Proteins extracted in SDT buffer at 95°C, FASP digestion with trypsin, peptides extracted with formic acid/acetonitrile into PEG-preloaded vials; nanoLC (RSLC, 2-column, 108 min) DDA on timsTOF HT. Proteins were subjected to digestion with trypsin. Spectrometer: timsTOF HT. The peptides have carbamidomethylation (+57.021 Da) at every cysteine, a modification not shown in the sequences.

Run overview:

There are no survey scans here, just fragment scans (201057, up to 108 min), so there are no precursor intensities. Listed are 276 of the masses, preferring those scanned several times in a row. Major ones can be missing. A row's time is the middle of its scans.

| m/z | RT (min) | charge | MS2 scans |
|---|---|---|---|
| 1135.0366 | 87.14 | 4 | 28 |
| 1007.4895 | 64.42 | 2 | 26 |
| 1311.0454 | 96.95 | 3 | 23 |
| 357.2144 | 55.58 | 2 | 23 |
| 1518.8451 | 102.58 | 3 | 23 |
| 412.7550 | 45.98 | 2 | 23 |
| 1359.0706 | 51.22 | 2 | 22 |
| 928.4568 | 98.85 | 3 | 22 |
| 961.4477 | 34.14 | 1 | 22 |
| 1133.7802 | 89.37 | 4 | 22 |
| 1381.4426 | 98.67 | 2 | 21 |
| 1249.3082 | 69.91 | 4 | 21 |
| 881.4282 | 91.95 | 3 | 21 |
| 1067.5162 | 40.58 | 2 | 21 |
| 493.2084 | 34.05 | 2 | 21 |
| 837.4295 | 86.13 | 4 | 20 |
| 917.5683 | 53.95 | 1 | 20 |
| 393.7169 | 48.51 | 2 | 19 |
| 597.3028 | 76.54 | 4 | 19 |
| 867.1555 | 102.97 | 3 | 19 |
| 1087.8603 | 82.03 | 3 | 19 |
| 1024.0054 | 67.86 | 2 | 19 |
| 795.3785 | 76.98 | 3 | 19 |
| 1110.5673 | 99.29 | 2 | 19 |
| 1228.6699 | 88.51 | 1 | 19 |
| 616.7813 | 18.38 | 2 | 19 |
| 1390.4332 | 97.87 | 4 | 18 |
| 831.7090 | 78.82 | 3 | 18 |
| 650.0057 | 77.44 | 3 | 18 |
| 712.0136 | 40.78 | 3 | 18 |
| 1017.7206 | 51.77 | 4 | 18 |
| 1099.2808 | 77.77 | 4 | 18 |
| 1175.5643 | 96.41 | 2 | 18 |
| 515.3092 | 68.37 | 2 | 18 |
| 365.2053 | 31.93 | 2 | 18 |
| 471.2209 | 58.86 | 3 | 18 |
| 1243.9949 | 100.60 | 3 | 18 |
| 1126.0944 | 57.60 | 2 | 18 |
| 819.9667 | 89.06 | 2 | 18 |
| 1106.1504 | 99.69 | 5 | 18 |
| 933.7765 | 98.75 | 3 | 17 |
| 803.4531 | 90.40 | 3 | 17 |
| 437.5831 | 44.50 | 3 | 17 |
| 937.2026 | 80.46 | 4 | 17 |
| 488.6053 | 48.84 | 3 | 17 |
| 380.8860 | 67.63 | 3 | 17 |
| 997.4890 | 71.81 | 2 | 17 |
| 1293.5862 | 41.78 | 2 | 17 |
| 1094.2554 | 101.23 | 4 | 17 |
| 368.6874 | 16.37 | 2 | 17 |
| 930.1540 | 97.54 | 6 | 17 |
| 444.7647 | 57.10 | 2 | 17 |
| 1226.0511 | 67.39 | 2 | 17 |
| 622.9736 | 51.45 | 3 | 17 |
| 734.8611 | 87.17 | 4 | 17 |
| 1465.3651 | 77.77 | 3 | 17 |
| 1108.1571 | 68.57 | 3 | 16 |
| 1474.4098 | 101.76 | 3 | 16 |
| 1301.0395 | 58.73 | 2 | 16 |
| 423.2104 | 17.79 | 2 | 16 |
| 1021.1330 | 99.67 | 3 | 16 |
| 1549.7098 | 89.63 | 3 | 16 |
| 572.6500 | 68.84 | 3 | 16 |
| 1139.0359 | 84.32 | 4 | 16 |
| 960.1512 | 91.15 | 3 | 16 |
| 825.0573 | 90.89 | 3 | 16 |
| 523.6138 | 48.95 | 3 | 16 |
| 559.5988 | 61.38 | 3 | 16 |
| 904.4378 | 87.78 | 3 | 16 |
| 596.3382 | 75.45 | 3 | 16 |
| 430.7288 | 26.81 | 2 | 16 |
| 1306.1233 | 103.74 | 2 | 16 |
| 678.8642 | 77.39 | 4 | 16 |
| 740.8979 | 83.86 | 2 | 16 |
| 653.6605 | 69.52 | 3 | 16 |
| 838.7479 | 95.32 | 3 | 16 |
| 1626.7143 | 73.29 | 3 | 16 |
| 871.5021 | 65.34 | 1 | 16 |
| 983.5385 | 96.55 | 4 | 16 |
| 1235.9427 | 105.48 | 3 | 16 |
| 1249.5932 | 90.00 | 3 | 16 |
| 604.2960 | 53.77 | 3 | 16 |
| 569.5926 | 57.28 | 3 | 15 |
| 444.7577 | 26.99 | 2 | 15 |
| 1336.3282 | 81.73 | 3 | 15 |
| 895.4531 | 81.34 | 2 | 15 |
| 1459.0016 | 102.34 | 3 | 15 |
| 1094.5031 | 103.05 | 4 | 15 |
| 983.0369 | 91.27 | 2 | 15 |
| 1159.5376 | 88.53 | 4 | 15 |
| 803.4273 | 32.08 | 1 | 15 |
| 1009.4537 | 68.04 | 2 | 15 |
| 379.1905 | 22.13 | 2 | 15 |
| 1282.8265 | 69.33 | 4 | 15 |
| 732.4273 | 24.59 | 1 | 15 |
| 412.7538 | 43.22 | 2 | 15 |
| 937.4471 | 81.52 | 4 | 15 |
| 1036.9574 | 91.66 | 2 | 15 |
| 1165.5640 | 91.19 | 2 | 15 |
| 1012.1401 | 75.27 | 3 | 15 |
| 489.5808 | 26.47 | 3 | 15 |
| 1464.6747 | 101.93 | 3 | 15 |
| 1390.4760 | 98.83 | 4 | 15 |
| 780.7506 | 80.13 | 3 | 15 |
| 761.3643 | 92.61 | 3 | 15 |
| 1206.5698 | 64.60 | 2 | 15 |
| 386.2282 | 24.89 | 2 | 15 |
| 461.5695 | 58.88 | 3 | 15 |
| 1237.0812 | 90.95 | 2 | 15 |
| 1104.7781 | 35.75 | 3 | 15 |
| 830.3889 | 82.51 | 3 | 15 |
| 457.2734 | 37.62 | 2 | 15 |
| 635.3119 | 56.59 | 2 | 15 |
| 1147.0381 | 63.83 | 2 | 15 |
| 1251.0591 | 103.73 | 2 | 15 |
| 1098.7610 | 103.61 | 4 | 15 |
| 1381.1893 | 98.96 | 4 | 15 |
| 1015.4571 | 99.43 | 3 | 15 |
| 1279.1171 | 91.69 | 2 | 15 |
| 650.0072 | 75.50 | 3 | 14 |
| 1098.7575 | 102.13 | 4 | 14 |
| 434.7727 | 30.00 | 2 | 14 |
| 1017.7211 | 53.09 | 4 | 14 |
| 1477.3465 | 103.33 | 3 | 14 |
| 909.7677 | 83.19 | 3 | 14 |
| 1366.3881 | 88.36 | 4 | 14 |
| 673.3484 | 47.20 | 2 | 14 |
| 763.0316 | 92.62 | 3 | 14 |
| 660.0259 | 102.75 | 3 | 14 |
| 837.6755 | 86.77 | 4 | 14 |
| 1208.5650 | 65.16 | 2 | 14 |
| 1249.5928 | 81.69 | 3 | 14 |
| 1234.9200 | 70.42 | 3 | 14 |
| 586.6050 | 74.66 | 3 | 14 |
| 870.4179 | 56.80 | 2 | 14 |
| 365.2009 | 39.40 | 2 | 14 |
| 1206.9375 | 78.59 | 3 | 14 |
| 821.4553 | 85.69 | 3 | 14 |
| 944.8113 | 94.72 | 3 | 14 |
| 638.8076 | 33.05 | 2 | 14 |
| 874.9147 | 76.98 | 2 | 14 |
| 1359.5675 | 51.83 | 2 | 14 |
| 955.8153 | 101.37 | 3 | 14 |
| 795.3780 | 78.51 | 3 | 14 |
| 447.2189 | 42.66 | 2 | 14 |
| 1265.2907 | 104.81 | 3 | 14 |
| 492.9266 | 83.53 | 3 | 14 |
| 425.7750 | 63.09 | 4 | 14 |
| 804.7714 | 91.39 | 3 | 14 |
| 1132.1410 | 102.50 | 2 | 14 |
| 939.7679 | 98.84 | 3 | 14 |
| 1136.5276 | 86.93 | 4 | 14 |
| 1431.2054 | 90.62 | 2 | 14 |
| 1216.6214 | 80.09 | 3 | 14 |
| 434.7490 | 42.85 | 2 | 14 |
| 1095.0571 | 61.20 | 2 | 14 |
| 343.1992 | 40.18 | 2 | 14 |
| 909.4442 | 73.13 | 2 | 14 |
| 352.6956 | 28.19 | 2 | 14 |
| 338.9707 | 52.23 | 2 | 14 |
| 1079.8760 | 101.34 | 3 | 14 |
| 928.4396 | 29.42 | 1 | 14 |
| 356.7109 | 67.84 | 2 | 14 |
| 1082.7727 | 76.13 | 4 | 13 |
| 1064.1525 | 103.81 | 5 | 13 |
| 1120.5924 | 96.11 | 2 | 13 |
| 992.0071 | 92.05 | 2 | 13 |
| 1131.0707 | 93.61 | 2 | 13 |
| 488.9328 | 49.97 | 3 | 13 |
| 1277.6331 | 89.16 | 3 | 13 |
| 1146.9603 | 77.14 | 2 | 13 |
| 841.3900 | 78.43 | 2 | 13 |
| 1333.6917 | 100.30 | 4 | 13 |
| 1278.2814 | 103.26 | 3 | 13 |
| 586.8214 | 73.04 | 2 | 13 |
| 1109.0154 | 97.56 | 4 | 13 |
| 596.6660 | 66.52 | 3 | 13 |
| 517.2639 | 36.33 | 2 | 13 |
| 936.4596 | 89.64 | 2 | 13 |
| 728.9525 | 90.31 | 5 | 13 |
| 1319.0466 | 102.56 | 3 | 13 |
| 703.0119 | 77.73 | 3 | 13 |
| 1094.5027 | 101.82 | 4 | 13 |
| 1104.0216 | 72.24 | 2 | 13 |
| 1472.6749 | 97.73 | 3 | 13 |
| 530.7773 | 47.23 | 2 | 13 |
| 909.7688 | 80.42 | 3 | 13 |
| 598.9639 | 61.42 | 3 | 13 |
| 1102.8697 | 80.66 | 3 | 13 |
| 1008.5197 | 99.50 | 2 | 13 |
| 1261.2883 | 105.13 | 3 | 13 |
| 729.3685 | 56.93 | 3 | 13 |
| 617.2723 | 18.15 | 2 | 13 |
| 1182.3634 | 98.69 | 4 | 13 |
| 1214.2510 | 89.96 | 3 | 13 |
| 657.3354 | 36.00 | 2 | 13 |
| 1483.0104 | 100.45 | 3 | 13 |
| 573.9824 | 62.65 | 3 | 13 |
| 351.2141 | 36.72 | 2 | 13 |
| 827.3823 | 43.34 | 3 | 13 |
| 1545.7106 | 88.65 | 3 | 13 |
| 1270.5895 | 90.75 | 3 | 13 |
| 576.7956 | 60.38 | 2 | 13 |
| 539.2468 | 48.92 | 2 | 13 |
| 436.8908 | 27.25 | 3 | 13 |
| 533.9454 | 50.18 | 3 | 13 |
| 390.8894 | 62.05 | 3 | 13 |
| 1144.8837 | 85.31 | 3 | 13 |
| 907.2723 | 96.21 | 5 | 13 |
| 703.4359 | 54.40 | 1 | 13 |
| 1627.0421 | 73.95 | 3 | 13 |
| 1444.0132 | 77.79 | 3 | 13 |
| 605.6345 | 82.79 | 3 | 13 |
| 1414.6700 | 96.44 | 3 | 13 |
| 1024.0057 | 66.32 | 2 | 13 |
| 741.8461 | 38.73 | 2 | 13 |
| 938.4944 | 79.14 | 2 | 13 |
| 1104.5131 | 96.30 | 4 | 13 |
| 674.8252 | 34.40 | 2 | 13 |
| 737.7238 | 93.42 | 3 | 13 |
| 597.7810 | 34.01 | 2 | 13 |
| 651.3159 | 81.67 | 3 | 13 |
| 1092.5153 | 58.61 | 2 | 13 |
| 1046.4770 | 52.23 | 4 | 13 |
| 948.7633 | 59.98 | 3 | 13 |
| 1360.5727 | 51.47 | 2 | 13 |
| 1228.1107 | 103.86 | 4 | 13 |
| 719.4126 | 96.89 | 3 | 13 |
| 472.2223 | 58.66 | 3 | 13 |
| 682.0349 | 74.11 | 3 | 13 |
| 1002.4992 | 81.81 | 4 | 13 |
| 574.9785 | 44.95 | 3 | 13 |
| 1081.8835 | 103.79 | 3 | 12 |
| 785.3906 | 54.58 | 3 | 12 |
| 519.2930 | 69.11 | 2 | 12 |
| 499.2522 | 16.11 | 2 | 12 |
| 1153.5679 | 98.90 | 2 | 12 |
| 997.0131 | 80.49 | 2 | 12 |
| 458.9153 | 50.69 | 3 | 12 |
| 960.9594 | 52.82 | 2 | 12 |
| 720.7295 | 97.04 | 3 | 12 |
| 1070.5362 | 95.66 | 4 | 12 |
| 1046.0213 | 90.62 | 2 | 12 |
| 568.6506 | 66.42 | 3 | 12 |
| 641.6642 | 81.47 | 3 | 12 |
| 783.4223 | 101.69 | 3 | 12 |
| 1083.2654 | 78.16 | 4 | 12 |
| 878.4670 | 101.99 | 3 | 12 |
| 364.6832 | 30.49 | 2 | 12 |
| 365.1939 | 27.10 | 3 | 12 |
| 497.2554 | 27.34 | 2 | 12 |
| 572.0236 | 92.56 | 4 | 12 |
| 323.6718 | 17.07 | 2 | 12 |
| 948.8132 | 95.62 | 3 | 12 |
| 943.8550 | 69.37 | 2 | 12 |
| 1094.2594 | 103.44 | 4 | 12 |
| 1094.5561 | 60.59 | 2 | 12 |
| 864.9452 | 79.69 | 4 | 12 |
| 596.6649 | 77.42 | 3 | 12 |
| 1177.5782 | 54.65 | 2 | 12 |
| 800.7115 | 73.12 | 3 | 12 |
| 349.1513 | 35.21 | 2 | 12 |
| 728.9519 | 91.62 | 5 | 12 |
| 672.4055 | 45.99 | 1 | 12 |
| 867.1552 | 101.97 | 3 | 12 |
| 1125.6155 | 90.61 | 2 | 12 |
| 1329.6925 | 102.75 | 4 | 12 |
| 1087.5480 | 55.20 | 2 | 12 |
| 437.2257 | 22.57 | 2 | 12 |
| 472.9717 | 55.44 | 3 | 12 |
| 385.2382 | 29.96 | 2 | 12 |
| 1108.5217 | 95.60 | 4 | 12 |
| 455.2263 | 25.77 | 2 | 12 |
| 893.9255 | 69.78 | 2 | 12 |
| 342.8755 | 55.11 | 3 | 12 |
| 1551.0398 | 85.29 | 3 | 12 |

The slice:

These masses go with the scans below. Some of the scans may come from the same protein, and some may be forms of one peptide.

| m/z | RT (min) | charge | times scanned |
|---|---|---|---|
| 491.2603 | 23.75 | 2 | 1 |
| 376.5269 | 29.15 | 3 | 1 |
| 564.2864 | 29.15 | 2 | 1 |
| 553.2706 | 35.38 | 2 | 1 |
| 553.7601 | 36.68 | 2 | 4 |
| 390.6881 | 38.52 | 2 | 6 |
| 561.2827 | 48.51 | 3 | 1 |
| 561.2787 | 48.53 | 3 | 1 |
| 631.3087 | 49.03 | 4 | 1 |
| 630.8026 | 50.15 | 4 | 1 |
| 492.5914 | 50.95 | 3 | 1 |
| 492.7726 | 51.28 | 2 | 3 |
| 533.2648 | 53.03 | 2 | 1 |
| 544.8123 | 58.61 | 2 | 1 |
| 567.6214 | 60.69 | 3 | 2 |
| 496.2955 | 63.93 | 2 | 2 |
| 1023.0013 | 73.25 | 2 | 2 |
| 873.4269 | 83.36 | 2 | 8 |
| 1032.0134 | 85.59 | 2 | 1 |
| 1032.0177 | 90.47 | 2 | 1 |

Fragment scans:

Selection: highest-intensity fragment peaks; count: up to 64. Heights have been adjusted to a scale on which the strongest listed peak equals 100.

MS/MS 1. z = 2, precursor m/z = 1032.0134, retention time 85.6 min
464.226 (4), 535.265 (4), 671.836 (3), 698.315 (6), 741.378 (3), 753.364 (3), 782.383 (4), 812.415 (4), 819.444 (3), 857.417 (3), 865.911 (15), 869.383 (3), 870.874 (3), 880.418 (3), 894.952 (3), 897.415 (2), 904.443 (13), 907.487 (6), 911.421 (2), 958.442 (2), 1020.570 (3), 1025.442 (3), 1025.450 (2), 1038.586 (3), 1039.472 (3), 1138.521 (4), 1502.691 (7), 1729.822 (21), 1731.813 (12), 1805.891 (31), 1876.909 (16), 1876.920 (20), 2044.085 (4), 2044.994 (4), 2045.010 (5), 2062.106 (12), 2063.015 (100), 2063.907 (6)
Peaks accounted for: y_4 = 464.226; y_5 = 535.265; y_9 = 1025.442; y_10 = 1138.521; y_17 = 1805.891; y_18 = 1876.909; b_8 = 741.378; b_9 = 812.415; b_11 = 1038.586; b_10-18 = 907.487; b_11-18 = 1020.570; p = 2063.015
Putative peptide: SVAPSLDAALLDEM[+15.9949]VASMAR (90%)

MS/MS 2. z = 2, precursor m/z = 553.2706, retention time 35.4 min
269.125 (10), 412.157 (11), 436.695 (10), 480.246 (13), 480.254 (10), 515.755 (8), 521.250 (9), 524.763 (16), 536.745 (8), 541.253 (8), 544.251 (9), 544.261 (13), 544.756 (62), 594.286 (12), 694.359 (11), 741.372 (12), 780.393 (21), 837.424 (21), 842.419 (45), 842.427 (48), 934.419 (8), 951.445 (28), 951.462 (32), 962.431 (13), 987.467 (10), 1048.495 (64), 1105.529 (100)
Peaks accounted for: y_4 = 480.246; y_5 = 594.286; y_7 = 780.393; y_8 = 837.424; y_9 = 951.445; y_10 = 1048.495; y_10^2+ = 524.763; b_3 = 269.125; y_9-17 = 934.419; y_10-18^2+ = 515.755; p-18^2+ = 544.261; p-17^2+ = 544.756; p = 1105.529
Putative peptide: GPNGSVNAFDK (99%)

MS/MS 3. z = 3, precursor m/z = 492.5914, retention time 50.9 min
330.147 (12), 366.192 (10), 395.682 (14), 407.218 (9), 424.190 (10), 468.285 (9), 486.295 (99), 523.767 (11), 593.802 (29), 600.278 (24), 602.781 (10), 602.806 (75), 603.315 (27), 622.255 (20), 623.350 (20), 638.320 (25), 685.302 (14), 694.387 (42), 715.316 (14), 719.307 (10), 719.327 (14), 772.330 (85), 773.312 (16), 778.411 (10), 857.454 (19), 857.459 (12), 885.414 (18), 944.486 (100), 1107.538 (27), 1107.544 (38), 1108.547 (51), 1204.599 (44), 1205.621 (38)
Peaks accounted for: y_4 = 486.295; y_5 = 623.350; y_6 = 694.387; y_7 = 857.454; y_8 = 944.486; y_9 = 1107.544; y_10 = 1204.599; y_10^2+ = 602.806; y_11^2+ = 638.320; y_4-18 = 468.285; y_10-18^2+ = 593.802; y_9 isotope = 1108.547
Putative peptide: SIAPYSYAHPELK (99%)

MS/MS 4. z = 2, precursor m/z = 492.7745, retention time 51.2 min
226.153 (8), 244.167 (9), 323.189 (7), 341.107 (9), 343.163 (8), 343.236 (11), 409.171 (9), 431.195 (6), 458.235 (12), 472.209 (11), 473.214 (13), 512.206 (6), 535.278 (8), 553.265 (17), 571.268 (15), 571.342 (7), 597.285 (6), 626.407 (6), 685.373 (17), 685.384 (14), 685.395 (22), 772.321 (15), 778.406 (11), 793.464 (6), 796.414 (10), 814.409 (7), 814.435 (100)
Peaks accounted for: y_2 = 244.167; y_3 = 343.236; y_5 = 571.342; y_6 = 685.395; y_7 = 814.435; b_5-17 = 512.206; internal NDL = 343.163; internal IEND = 472.209
Putative peptide: GIENDLVPK (99%)

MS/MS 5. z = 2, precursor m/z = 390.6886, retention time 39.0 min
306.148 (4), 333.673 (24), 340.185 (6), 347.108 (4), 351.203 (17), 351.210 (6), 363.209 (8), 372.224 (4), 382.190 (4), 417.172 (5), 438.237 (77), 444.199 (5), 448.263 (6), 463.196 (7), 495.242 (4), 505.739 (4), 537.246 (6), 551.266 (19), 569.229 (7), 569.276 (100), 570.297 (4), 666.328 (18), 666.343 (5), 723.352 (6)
Peaks accounted for: y_3 = 351.203; y_4 = 438.237; y_5 = 569.276; y_6 = 666.328; y_6^2+ = 333.673; y_7 = 723.352; y_5-18 = 551.266
Putative peptide: GGPMSFGK (99%)

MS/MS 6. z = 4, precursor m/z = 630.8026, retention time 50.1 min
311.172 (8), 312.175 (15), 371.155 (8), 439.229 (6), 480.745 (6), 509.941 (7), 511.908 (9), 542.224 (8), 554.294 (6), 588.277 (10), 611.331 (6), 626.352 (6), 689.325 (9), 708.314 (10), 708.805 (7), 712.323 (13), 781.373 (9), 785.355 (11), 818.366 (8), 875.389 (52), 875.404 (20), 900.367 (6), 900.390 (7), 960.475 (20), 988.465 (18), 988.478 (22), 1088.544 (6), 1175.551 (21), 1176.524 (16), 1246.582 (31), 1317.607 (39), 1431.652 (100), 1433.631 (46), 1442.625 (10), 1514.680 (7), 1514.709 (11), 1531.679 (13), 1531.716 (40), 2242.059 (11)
Peaks accounted for: y_2 = 312.175; y_4 = 542.224; y_6 = 785.355; y_9 = 1175.551; y_9^2+ = 588.277; y_10 = 1246.582; y_11 = 1317.607; y_12 = 1431.652; b_6 = 689.325; b_7 = 818.366; b_8 = 875.389; internal LTHS = 439.229
Putative peptide: YLTHSSEGTINAAYLNDKDDHR (90%)

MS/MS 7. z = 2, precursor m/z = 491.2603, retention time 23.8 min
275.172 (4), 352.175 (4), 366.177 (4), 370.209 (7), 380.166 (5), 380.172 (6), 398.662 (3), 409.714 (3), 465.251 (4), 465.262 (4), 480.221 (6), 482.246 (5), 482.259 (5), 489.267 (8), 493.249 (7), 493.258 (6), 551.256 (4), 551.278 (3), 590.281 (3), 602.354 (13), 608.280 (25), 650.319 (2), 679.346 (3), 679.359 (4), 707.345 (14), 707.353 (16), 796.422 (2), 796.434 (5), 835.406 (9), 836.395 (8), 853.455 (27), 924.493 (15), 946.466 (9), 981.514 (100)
Peaks accounted for: y_2 = 275.172; y_4 = 489.267; y_5 = 602.354; y_6^2+ = 370.209; y_7 = 796.434; y_8 = 853.455; y_9 = 924.493; b_5 = 380.166; b_6 = 493.249; b_7 = 608.280; b_8 = 707.345; b_9 = 835.406; a_5 = 352.175; p-18^2+ = 482.259; p = 981.514; internal HLD = 366.177
Putative peptide: GAGGHLDVQK (99%)

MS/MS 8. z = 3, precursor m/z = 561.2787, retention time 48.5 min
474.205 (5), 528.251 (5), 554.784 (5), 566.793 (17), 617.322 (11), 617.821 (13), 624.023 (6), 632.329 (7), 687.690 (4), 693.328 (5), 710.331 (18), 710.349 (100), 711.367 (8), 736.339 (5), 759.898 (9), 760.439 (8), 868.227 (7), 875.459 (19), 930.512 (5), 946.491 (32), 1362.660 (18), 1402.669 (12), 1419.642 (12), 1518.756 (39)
Peaks accounted for: y_5 = 632.329; y_6 = 760.439; y_7 = 875.459; y_8 = 946.491; y_9^2+ = 566.793; y_10^2+ = 617.322; y_11 = 1362.660; y_12^2+ = 710.349; y_13 = 1518.756; b_6 = 736.339; y_12-17 = 1402.669; y_10^2+ isotope = 617.821
Putative peptide: YVGETWADKENTLR (99%)

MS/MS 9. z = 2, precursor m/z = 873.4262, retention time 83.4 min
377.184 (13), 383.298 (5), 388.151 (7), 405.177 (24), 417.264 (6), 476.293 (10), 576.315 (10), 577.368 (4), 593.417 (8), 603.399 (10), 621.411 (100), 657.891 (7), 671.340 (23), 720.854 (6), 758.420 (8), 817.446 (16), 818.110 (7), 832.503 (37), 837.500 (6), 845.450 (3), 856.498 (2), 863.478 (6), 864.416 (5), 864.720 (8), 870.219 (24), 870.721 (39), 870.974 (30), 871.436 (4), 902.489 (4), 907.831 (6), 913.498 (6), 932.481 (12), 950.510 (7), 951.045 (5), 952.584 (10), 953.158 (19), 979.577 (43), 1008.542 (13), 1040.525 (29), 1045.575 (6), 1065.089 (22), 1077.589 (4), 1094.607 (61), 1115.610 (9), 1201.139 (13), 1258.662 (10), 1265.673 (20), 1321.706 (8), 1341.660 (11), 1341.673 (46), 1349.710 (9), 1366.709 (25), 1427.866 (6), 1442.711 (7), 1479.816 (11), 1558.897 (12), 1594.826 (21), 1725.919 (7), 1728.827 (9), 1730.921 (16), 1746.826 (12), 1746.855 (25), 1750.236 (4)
Peaks accounted for: no assignments
Putative peptide: not identified

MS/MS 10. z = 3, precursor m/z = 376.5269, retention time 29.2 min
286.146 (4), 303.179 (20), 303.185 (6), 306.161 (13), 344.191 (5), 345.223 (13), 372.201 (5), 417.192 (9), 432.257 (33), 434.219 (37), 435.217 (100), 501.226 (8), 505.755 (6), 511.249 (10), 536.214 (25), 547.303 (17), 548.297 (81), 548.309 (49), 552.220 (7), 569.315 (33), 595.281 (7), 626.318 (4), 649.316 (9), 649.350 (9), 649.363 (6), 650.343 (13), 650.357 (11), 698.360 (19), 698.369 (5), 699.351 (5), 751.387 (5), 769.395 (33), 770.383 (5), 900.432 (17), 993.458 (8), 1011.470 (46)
Peaks accounted for: y_3 = 345.223; y_4 = 432.257; y_5 = 569.315; y_6 = 698.360; y_7 = 769.395; y_8 = 900.432; y_7-18 = 751.387; y_9-17 = 1011.470
Putative peptide: VQMAEHSGLR (99%)

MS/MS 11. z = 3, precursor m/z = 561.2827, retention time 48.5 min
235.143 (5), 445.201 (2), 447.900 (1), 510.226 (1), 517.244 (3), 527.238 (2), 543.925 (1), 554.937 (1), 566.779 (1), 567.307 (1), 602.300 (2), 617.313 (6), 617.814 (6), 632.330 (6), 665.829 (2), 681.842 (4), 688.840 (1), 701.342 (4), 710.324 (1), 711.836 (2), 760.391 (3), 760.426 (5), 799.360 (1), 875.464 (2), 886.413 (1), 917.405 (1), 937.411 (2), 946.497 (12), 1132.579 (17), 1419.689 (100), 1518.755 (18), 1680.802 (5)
The same precursor as scan 8 and at about the same time. The peaks in common include scan 8's y_5, y_6, y_7, y_8, y_10^2+ and y_13.
Peaks accounted for: y_5 = 632.330; y_6 = 760.426; y_7 = 875.464; y_8 = 946.497; y_9 = 1132.579; y_10^2+ = 617.313; y_11^2+ = 681.842; y_12 = 1419.689; y_13 = 1518.755; y_12-18^2+ = 701.342; b_9-17^2+ = 517.244; a_2 = 235.143; y_10^2+ isotope = 617.814
Putative peptide: YVGETWADKENTLR (99%)

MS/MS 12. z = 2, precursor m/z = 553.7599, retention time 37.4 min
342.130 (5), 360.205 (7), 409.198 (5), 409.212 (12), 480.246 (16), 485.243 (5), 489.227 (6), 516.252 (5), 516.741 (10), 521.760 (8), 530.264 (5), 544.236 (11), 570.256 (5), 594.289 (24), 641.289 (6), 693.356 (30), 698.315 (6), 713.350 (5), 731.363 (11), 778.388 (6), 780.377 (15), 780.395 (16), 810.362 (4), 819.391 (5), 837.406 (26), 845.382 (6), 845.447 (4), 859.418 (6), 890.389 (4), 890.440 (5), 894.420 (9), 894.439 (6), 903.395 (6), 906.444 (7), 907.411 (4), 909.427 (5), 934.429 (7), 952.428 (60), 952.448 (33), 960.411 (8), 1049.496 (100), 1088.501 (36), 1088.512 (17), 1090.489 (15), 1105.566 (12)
Relative to scan 2, the neutral mass is about 0.98 Da heavier. The peaks in common include that scan's y_4, y_5, y_7 and y_8. Shifted by that mass: that scan's y_9 to 952.428, y_10 to 1049.496.
Peaks accounted for: y_3 = 409.212; y_4 = 480.246; y_5 = 594.289; y_6 = 693.356; y_7 = 780.395; y_8 = 837.406; y_9 = 952.428; y_10 = 1049.496; b_8 = 698.315; b_9 = 845.382; b_10 = 960.411; y_8-18 = 819.391; y_9-18 = 934.429; y_10-18^2+ = 516.252; y_10-17^2+ = 516.741; internal PN[+0.9840]GSVN = 570.256
Putative peptide: GPN[+0.9840]GSVNAFDK (99%)

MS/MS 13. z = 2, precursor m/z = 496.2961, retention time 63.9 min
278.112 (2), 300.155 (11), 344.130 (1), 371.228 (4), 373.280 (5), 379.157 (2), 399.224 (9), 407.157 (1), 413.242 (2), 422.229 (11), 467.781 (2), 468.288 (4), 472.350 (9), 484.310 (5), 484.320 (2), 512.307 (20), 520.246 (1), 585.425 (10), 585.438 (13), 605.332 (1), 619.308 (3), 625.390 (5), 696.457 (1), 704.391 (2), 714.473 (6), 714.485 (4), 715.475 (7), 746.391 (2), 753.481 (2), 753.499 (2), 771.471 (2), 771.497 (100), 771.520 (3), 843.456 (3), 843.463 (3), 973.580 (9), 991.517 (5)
Peaks accounted for: y_3 = 373.280; y_4 = 472.350; y_5 = 585.438; y_6 = 714.473; y_7 = 771.497; y_8^2+ = 467.781; b_3 = 278.112; b_4 = 407.157; b_5 = 520.246; b_6 = 619.308; y_6-18 = 696.457; y_7-18 = 753.481; internal GEL = 300.155; internal GELV = 399.224
Putative peptide: GYGELVIIK (99%)

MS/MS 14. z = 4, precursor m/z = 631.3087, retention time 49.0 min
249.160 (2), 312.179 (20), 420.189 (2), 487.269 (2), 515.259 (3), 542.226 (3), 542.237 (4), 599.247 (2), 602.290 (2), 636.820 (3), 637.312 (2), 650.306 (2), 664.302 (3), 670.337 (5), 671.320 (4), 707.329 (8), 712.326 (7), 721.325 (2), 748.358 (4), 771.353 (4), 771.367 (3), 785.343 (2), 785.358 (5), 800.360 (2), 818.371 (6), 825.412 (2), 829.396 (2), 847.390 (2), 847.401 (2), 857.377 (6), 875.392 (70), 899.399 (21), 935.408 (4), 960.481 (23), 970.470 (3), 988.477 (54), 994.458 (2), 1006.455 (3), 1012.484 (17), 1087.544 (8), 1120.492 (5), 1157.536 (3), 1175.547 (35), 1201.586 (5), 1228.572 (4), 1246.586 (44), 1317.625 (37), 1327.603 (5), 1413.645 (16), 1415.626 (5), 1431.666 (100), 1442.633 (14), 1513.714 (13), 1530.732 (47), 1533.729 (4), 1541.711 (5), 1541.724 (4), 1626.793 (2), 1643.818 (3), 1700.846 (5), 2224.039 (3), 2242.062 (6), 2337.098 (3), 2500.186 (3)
Peaks accounted for: y_2 = 312.179; y_4 = 542.237; y_6 = 785.358; y_7 = 899.399; y_8 = 1012.484; y_9 = 1175.547; y_10 = 1246.586; y_11 = 1317.625; y_12 = 1431.666; b_4 = 515.259; b_5 = 602.290; b_7 = 818.371; b_8 = 875.392; y_9-18 = 1157.536; y_10-18 = 1228.572; y_11-18^2+ = 650.306; y_12-18 = 1413.645; y_12-18^2+ = 707.329; b_6-18 = 671.320; b_7-18 = 800.360; b_8-18 = 857.377; a_2 = 249.160; a_4 = 487.269; a_8 = 847.401; internal NAAY = 420.189
Putative peptide: YLTHSSEGTINAAYLNDKDDHR at M+2 (85%); something else (15%)

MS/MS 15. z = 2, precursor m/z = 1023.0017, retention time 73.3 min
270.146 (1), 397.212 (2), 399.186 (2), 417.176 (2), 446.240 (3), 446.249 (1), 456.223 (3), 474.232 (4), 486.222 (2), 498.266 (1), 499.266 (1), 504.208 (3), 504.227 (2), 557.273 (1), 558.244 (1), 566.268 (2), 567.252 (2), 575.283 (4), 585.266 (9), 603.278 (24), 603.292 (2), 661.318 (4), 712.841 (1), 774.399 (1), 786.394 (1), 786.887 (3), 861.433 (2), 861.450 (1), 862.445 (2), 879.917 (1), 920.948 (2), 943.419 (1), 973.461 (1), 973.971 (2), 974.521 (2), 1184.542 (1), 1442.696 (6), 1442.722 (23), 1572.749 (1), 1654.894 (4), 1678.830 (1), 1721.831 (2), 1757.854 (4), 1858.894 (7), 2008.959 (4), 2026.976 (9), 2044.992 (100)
Peaks accounted for: y_3 = 397.212; y_4 = 498.266; y_5 = 661.318; y_6 = 774.399; y_7 = 861.433; y_8 = 974.521; y_12 = 1442.722; y_13^2+ = 786.394; y_14 = 1757.854; y_15 = 1858.894; y_16^2+ = 973.461; b_4 = 474.232; b_5 = 603.278; b_8 = 943.419; b_10 = 1184.542; y_15-18^2+ = 920.948; b_3-18 = 270.146; b_4-18 = 456.223; b_5-18 = 585.266; a_4 = 446.240; a_5 = 575.283; p = 2044.992; internal TWE = 417.176; internal STWE = 504.208; y_16^2+ isotope = 973.971
Putative peptide: VSTWEPQDQLSLYTSYK (99%)

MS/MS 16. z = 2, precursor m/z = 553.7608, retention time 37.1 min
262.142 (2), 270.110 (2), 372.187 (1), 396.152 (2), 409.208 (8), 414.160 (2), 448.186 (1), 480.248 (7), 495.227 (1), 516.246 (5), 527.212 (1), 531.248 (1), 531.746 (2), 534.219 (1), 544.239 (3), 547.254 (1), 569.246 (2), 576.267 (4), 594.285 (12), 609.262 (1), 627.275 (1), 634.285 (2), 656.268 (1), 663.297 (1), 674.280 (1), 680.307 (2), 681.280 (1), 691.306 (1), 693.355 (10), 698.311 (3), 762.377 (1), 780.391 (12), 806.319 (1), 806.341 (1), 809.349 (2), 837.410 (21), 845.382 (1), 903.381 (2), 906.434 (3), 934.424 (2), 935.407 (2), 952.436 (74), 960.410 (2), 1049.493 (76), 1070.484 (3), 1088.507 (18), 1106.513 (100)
Same precursor as scan 12 and at about the same time. Recurring here: that scan's y_3, y_4, y_5, y_6, y_7, y_8, y_9 and y_10.
Peaks accounted for: y_2 = 262.142; y_3 = 409.208; y_4 = 480.248; y_5 = 594.285; y_6 = 693.355; y_7 = 780.391; y_8 = 837.410; y_9 = 952.436; y_10 = 1049.493; b_3 = 270.110; b_5 = 414.160; b_7 = 627.275; b_8 = 698.311; b_9 = 845.382; b_10 = 960.410; y_7-18 = 762.377; y_9-18 = 934.424; y_9-17 = 935.407; y_10-18^2+ = 516.246; b_5-18 = 396.152; b_6-18 = 495.227; b_7-18 = 609.262; b_8-18 = 680.307; b_8-17 = 681.280; p = 1106.513; internal SVNA = 372.187; internal NAFD = 448.186
Putative peptide: GPN[+0.9840]GSVNAFDK (99%)

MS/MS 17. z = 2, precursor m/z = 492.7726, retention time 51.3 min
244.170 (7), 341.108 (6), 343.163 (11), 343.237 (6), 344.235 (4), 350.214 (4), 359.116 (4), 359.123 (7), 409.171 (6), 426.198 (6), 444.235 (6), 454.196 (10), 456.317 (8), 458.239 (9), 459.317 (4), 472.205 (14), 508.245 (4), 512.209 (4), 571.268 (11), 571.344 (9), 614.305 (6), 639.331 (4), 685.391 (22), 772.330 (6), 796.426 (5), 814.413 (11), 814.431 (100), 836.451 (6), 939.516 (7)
The same precursor as scan 4 and at about the same time. The peaks in common include scan 4's y_2, y_3, y_5, y_6 and y_7.
Peaks accounted for: y_2 = 244.170; y_3 = 343.237; y_4 = 456.317; y_5 = 571.344; y_6 = 685.391; y_7 = 814.431; y_7-18 = 796.426; b_5-17 = 512.209; internal END-18 = 341.108; internal NDL = 343.163; internal END = 359.123; internal IEND = 472.205
Putative peptide: GIENDLVPK (99%)

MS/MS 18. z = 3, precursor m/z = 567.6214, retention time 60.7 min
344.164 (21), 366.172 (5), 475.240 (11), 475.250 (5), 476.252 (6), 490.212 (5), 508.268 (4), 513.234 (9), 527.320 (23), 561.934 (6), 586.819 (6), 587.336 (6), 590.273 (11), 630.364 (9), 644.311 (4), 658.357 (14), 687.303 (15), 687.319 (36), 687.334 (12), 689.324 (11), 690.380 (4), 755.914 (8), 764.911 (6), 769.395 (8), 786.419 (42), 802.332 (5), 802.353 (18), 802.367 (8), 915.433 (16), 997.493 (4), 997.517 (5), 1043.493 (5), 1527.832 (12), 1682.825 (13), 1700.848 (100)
Peaks accounted for: y_3 = 475.240; y_4 = 590.273; y_5 = 687.319; y_5^2+ = 344.164; y_6 = 802.353; y_7 = 915.433; y_8 = 1043.493; y_10^2+ = 644.311; b_5 = 527.320; b_6 = 658.357; b_7 = 786.419; b_7-17 = 769.395; b_9-17 = 997.493; a_6 = 630.364; p = 1700.848
Putative peptide: KGDLLMQIDPDHYR (99%)

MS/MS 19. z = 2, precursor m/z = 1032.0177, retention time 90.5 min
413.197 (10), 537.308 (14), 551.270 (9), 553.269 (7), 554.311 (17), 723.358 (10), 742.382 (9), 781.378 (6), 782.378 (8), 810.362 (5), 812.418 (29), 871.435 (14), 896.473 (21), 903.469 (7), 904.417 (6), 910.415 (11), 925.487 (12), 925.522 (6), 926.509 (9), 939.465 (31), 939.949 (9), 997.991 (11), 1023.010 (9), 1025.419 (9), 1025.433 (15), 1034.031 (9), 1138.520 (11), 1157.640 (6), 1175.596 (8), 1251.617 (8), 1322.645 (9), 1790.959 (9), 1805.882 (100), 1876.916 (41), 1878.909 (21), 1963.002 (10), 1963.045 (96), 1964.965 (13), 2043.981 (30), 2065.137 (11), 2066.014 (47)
Same precursor as scan 1, but 5 min later. A modification may sit on another residue here, which would move the fragments between the two sites. Recurring here: that scan's b_9, y_9, y_10, y_17 and y_18.
Peaks accounted for: y_5 = 551.270; y_7 = 781.378; y_8 = 910.415; y_9 = 1025.433; y_10 = 1138.520; y_11 = 1251.617; y_12 = 1322.645; y_17 = 1805.882; y_18 = 1876.916; b_9 = 812.418; b_10 = 925.487; b_6-18 = 537.308; b_8-18 = 723.358; p-18^2+ = 1023.010
Putative peptide: SVAPSLDAALLDEMVASM[+15.9949]AR (70%); SVAPSLDAALLDEM[+15.9949]VASMAR (20%)
The fragments leave the site open.

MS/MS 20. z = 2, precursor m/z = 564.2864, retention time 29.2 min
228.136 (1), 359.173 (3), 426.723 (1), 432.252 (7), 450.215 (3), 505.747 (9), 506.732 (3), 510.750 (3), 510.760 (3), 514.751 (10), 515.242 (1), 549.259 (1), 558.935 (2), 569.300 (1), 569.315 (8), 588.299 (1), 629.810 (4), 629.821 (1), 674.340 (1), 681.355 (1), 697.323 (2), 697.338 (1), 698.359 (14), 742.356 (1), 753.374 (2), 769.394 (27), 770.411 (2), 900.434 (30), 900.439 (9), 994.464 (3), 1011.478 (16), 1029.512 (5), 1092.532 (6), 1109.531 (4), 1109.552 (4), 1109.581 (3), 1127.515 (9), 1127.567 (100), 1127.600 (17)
Same neutral mass as scan 10, in a different charge state and at about the same time. The peaks in common include scan 10's y_4, y_5, y_6, y_7 and y_8.
Peaks accounted for: y_4 = 432.252; y_5 = 569.315; y_6 = 698.359; y_7 = 769.394; y_8 = 900.434; y_9^2+ = 514.751; b_2 = 228.136; b_3 = 359.173; y_9-17 = 1011.478; y_9-18^2+ = 505.747; p = 1127.567
Putative peptide: VQMAEHSGLR (99%)

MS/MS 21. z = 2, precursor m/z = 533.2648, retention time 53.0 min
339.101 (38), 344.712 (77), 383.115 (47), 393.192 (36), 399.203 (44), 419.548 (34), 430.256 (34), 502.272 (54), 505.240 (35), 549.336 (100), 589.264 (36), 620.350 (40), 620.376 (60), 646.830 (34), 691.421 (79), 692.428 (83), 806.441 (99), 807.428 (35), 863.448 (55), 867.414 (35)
Peaks accounted for: y_5 = 549.336; y_6 = 620.376; y_7 = 691.421; y_8 = 806.441; y_9 = 863.448
Putative peptide: DSGDAAALFAK (99%)

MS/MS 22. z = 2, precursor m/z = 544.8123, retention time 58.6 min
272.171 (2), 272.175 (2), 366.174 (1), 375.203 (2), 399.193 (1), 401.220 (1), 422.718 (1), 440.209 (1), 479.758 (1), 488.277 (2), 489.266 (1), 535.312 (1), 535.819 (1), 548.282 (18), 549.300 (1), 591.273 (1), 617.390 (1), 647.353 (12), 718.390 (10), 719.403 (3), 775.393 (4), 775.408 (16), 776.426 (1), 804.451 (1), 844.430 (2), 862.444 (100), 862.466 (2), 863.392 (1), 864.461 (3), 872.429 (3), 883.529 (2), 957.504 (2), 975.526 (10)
Peaks accounted for: y_2 = 272.171; y_3 = 401.220; y_4 = 548.282; y_5 = 647.353; y_6 = 718.390; y_7 = 775.408; y_8 = 862.444; y_9 = 975.526; y_8-18 = 844.430; y_8-18^2+ = 422.718; y_9-18 = 957.504; y_9-17^2+ = 479.758; internal GAVF = 375.203
Putative peptide: ILSGAVFEPR (99%)

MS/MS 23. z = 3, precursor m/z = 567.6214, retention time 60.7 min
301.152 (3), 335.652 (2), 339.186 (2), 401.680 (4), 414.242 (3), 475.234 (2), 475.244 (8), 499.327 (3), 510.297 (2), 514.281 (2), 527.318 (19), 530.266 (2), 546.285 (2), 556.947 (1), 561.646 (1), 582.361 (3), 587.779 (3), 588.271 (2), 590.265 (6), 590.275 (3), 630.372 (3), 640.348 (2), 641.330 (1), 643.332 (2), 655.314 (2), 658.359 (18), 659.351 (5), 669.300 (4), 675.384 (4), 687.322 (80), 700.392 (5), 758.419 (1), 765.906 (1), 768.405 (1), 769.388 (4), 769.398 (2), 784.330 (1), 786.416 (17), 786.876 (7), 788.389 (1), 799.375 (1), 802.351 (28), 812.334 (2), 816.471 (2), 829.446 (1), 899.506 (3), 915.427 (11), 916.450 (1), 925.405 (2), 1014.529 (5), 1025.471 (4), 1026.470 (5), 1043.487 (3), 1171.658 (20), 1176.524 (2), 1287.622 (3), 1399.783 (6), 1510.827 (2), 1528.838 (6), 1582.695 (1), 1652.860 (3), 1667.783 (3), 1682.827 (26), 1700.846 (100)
The same precursor as scan 18 and at about the same time. Shared peaks include scan 18's b_6, b_7, y_3, y_4, y_5, y_6, y_7 and y_8.
Peaks accounted for: y_3 = 475.244; y_4 = 590.265; y_5 = 687.322; y_6 = 802.351; y_6^2+ = 401.680; y_7 = 915.427; y_8 = 1043.487; y_9^2+ = 587.779; y_10 = 1287.622; y_13^2+ = 786.876; b_3 = 301.152; b_4 = 414.242; b_5 = 527.318; b_6 = 658.359; b_7 = 786.416; b_8 = 899.506; b_9 = 1014.529; y_5-18 = 669.300; y_5-17^2+ = 335.652; y_6-18 = 784.330; y_8-18 = 1025.471; y_8-17 = 1026.470; b_5-17 = 510.297; b_6-18 = 640.348; b_6-17 = 641.330; b_7-18 = 768.405; b_7-17 = 769.388; a_5 = 499.327; a_7 = 758.419; p = 1700.846
Putative peptide: KGDLLMQIDPDHYR (99%)

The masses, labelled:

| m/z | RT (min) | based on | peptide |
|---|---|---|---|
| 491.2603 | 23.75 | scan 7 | GAGGHLDVQK |
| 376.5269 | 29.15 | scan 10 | VQMAEHSGLR |
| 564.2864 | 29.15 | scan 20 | VQMAEHSGLR |
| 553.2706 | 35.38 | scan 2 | GPNGSVNAFDK |
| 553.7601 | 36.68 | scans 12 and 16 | GPN[+0.9840]GSVNAFDK |
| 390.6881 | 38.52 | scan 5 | GGPMSFGK |
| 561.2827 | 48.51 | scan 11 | YVGETWADKENTLR |
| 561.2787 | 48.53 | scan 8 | YVGETWADKENTLR |
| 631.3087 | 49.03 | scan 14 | YLTHSSEGTINAAYLNDKDDHR at M+2 |
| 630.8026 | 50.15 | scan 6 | YLTHSSEGTINAAYLNDKDDHR |
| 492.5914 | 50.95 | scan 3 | SIAPYSYAHPELK |
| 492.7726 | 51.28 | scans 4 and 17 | GIENDLVPK |
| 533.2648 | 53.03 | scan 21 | DSGDAAALFAK |
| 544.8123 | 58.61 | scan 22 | ILSGAVFEPR |
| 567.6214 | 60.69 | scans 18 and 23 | KGDLLMQIDPDHYR |
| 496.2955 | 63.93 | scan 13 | GYGELVIIK |
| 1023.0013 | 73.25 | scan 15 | VSTWEPQDQLSLYTSYK |
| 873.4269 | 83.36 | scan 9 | unlabelled |
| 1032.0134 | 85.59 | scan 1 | SVAPSLDAALLDEM[+15.9949]VASMAR |
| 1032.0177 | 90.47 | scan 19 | SVAPSLDAALLDEMVASM[+15.9949]AR (site uncertain) |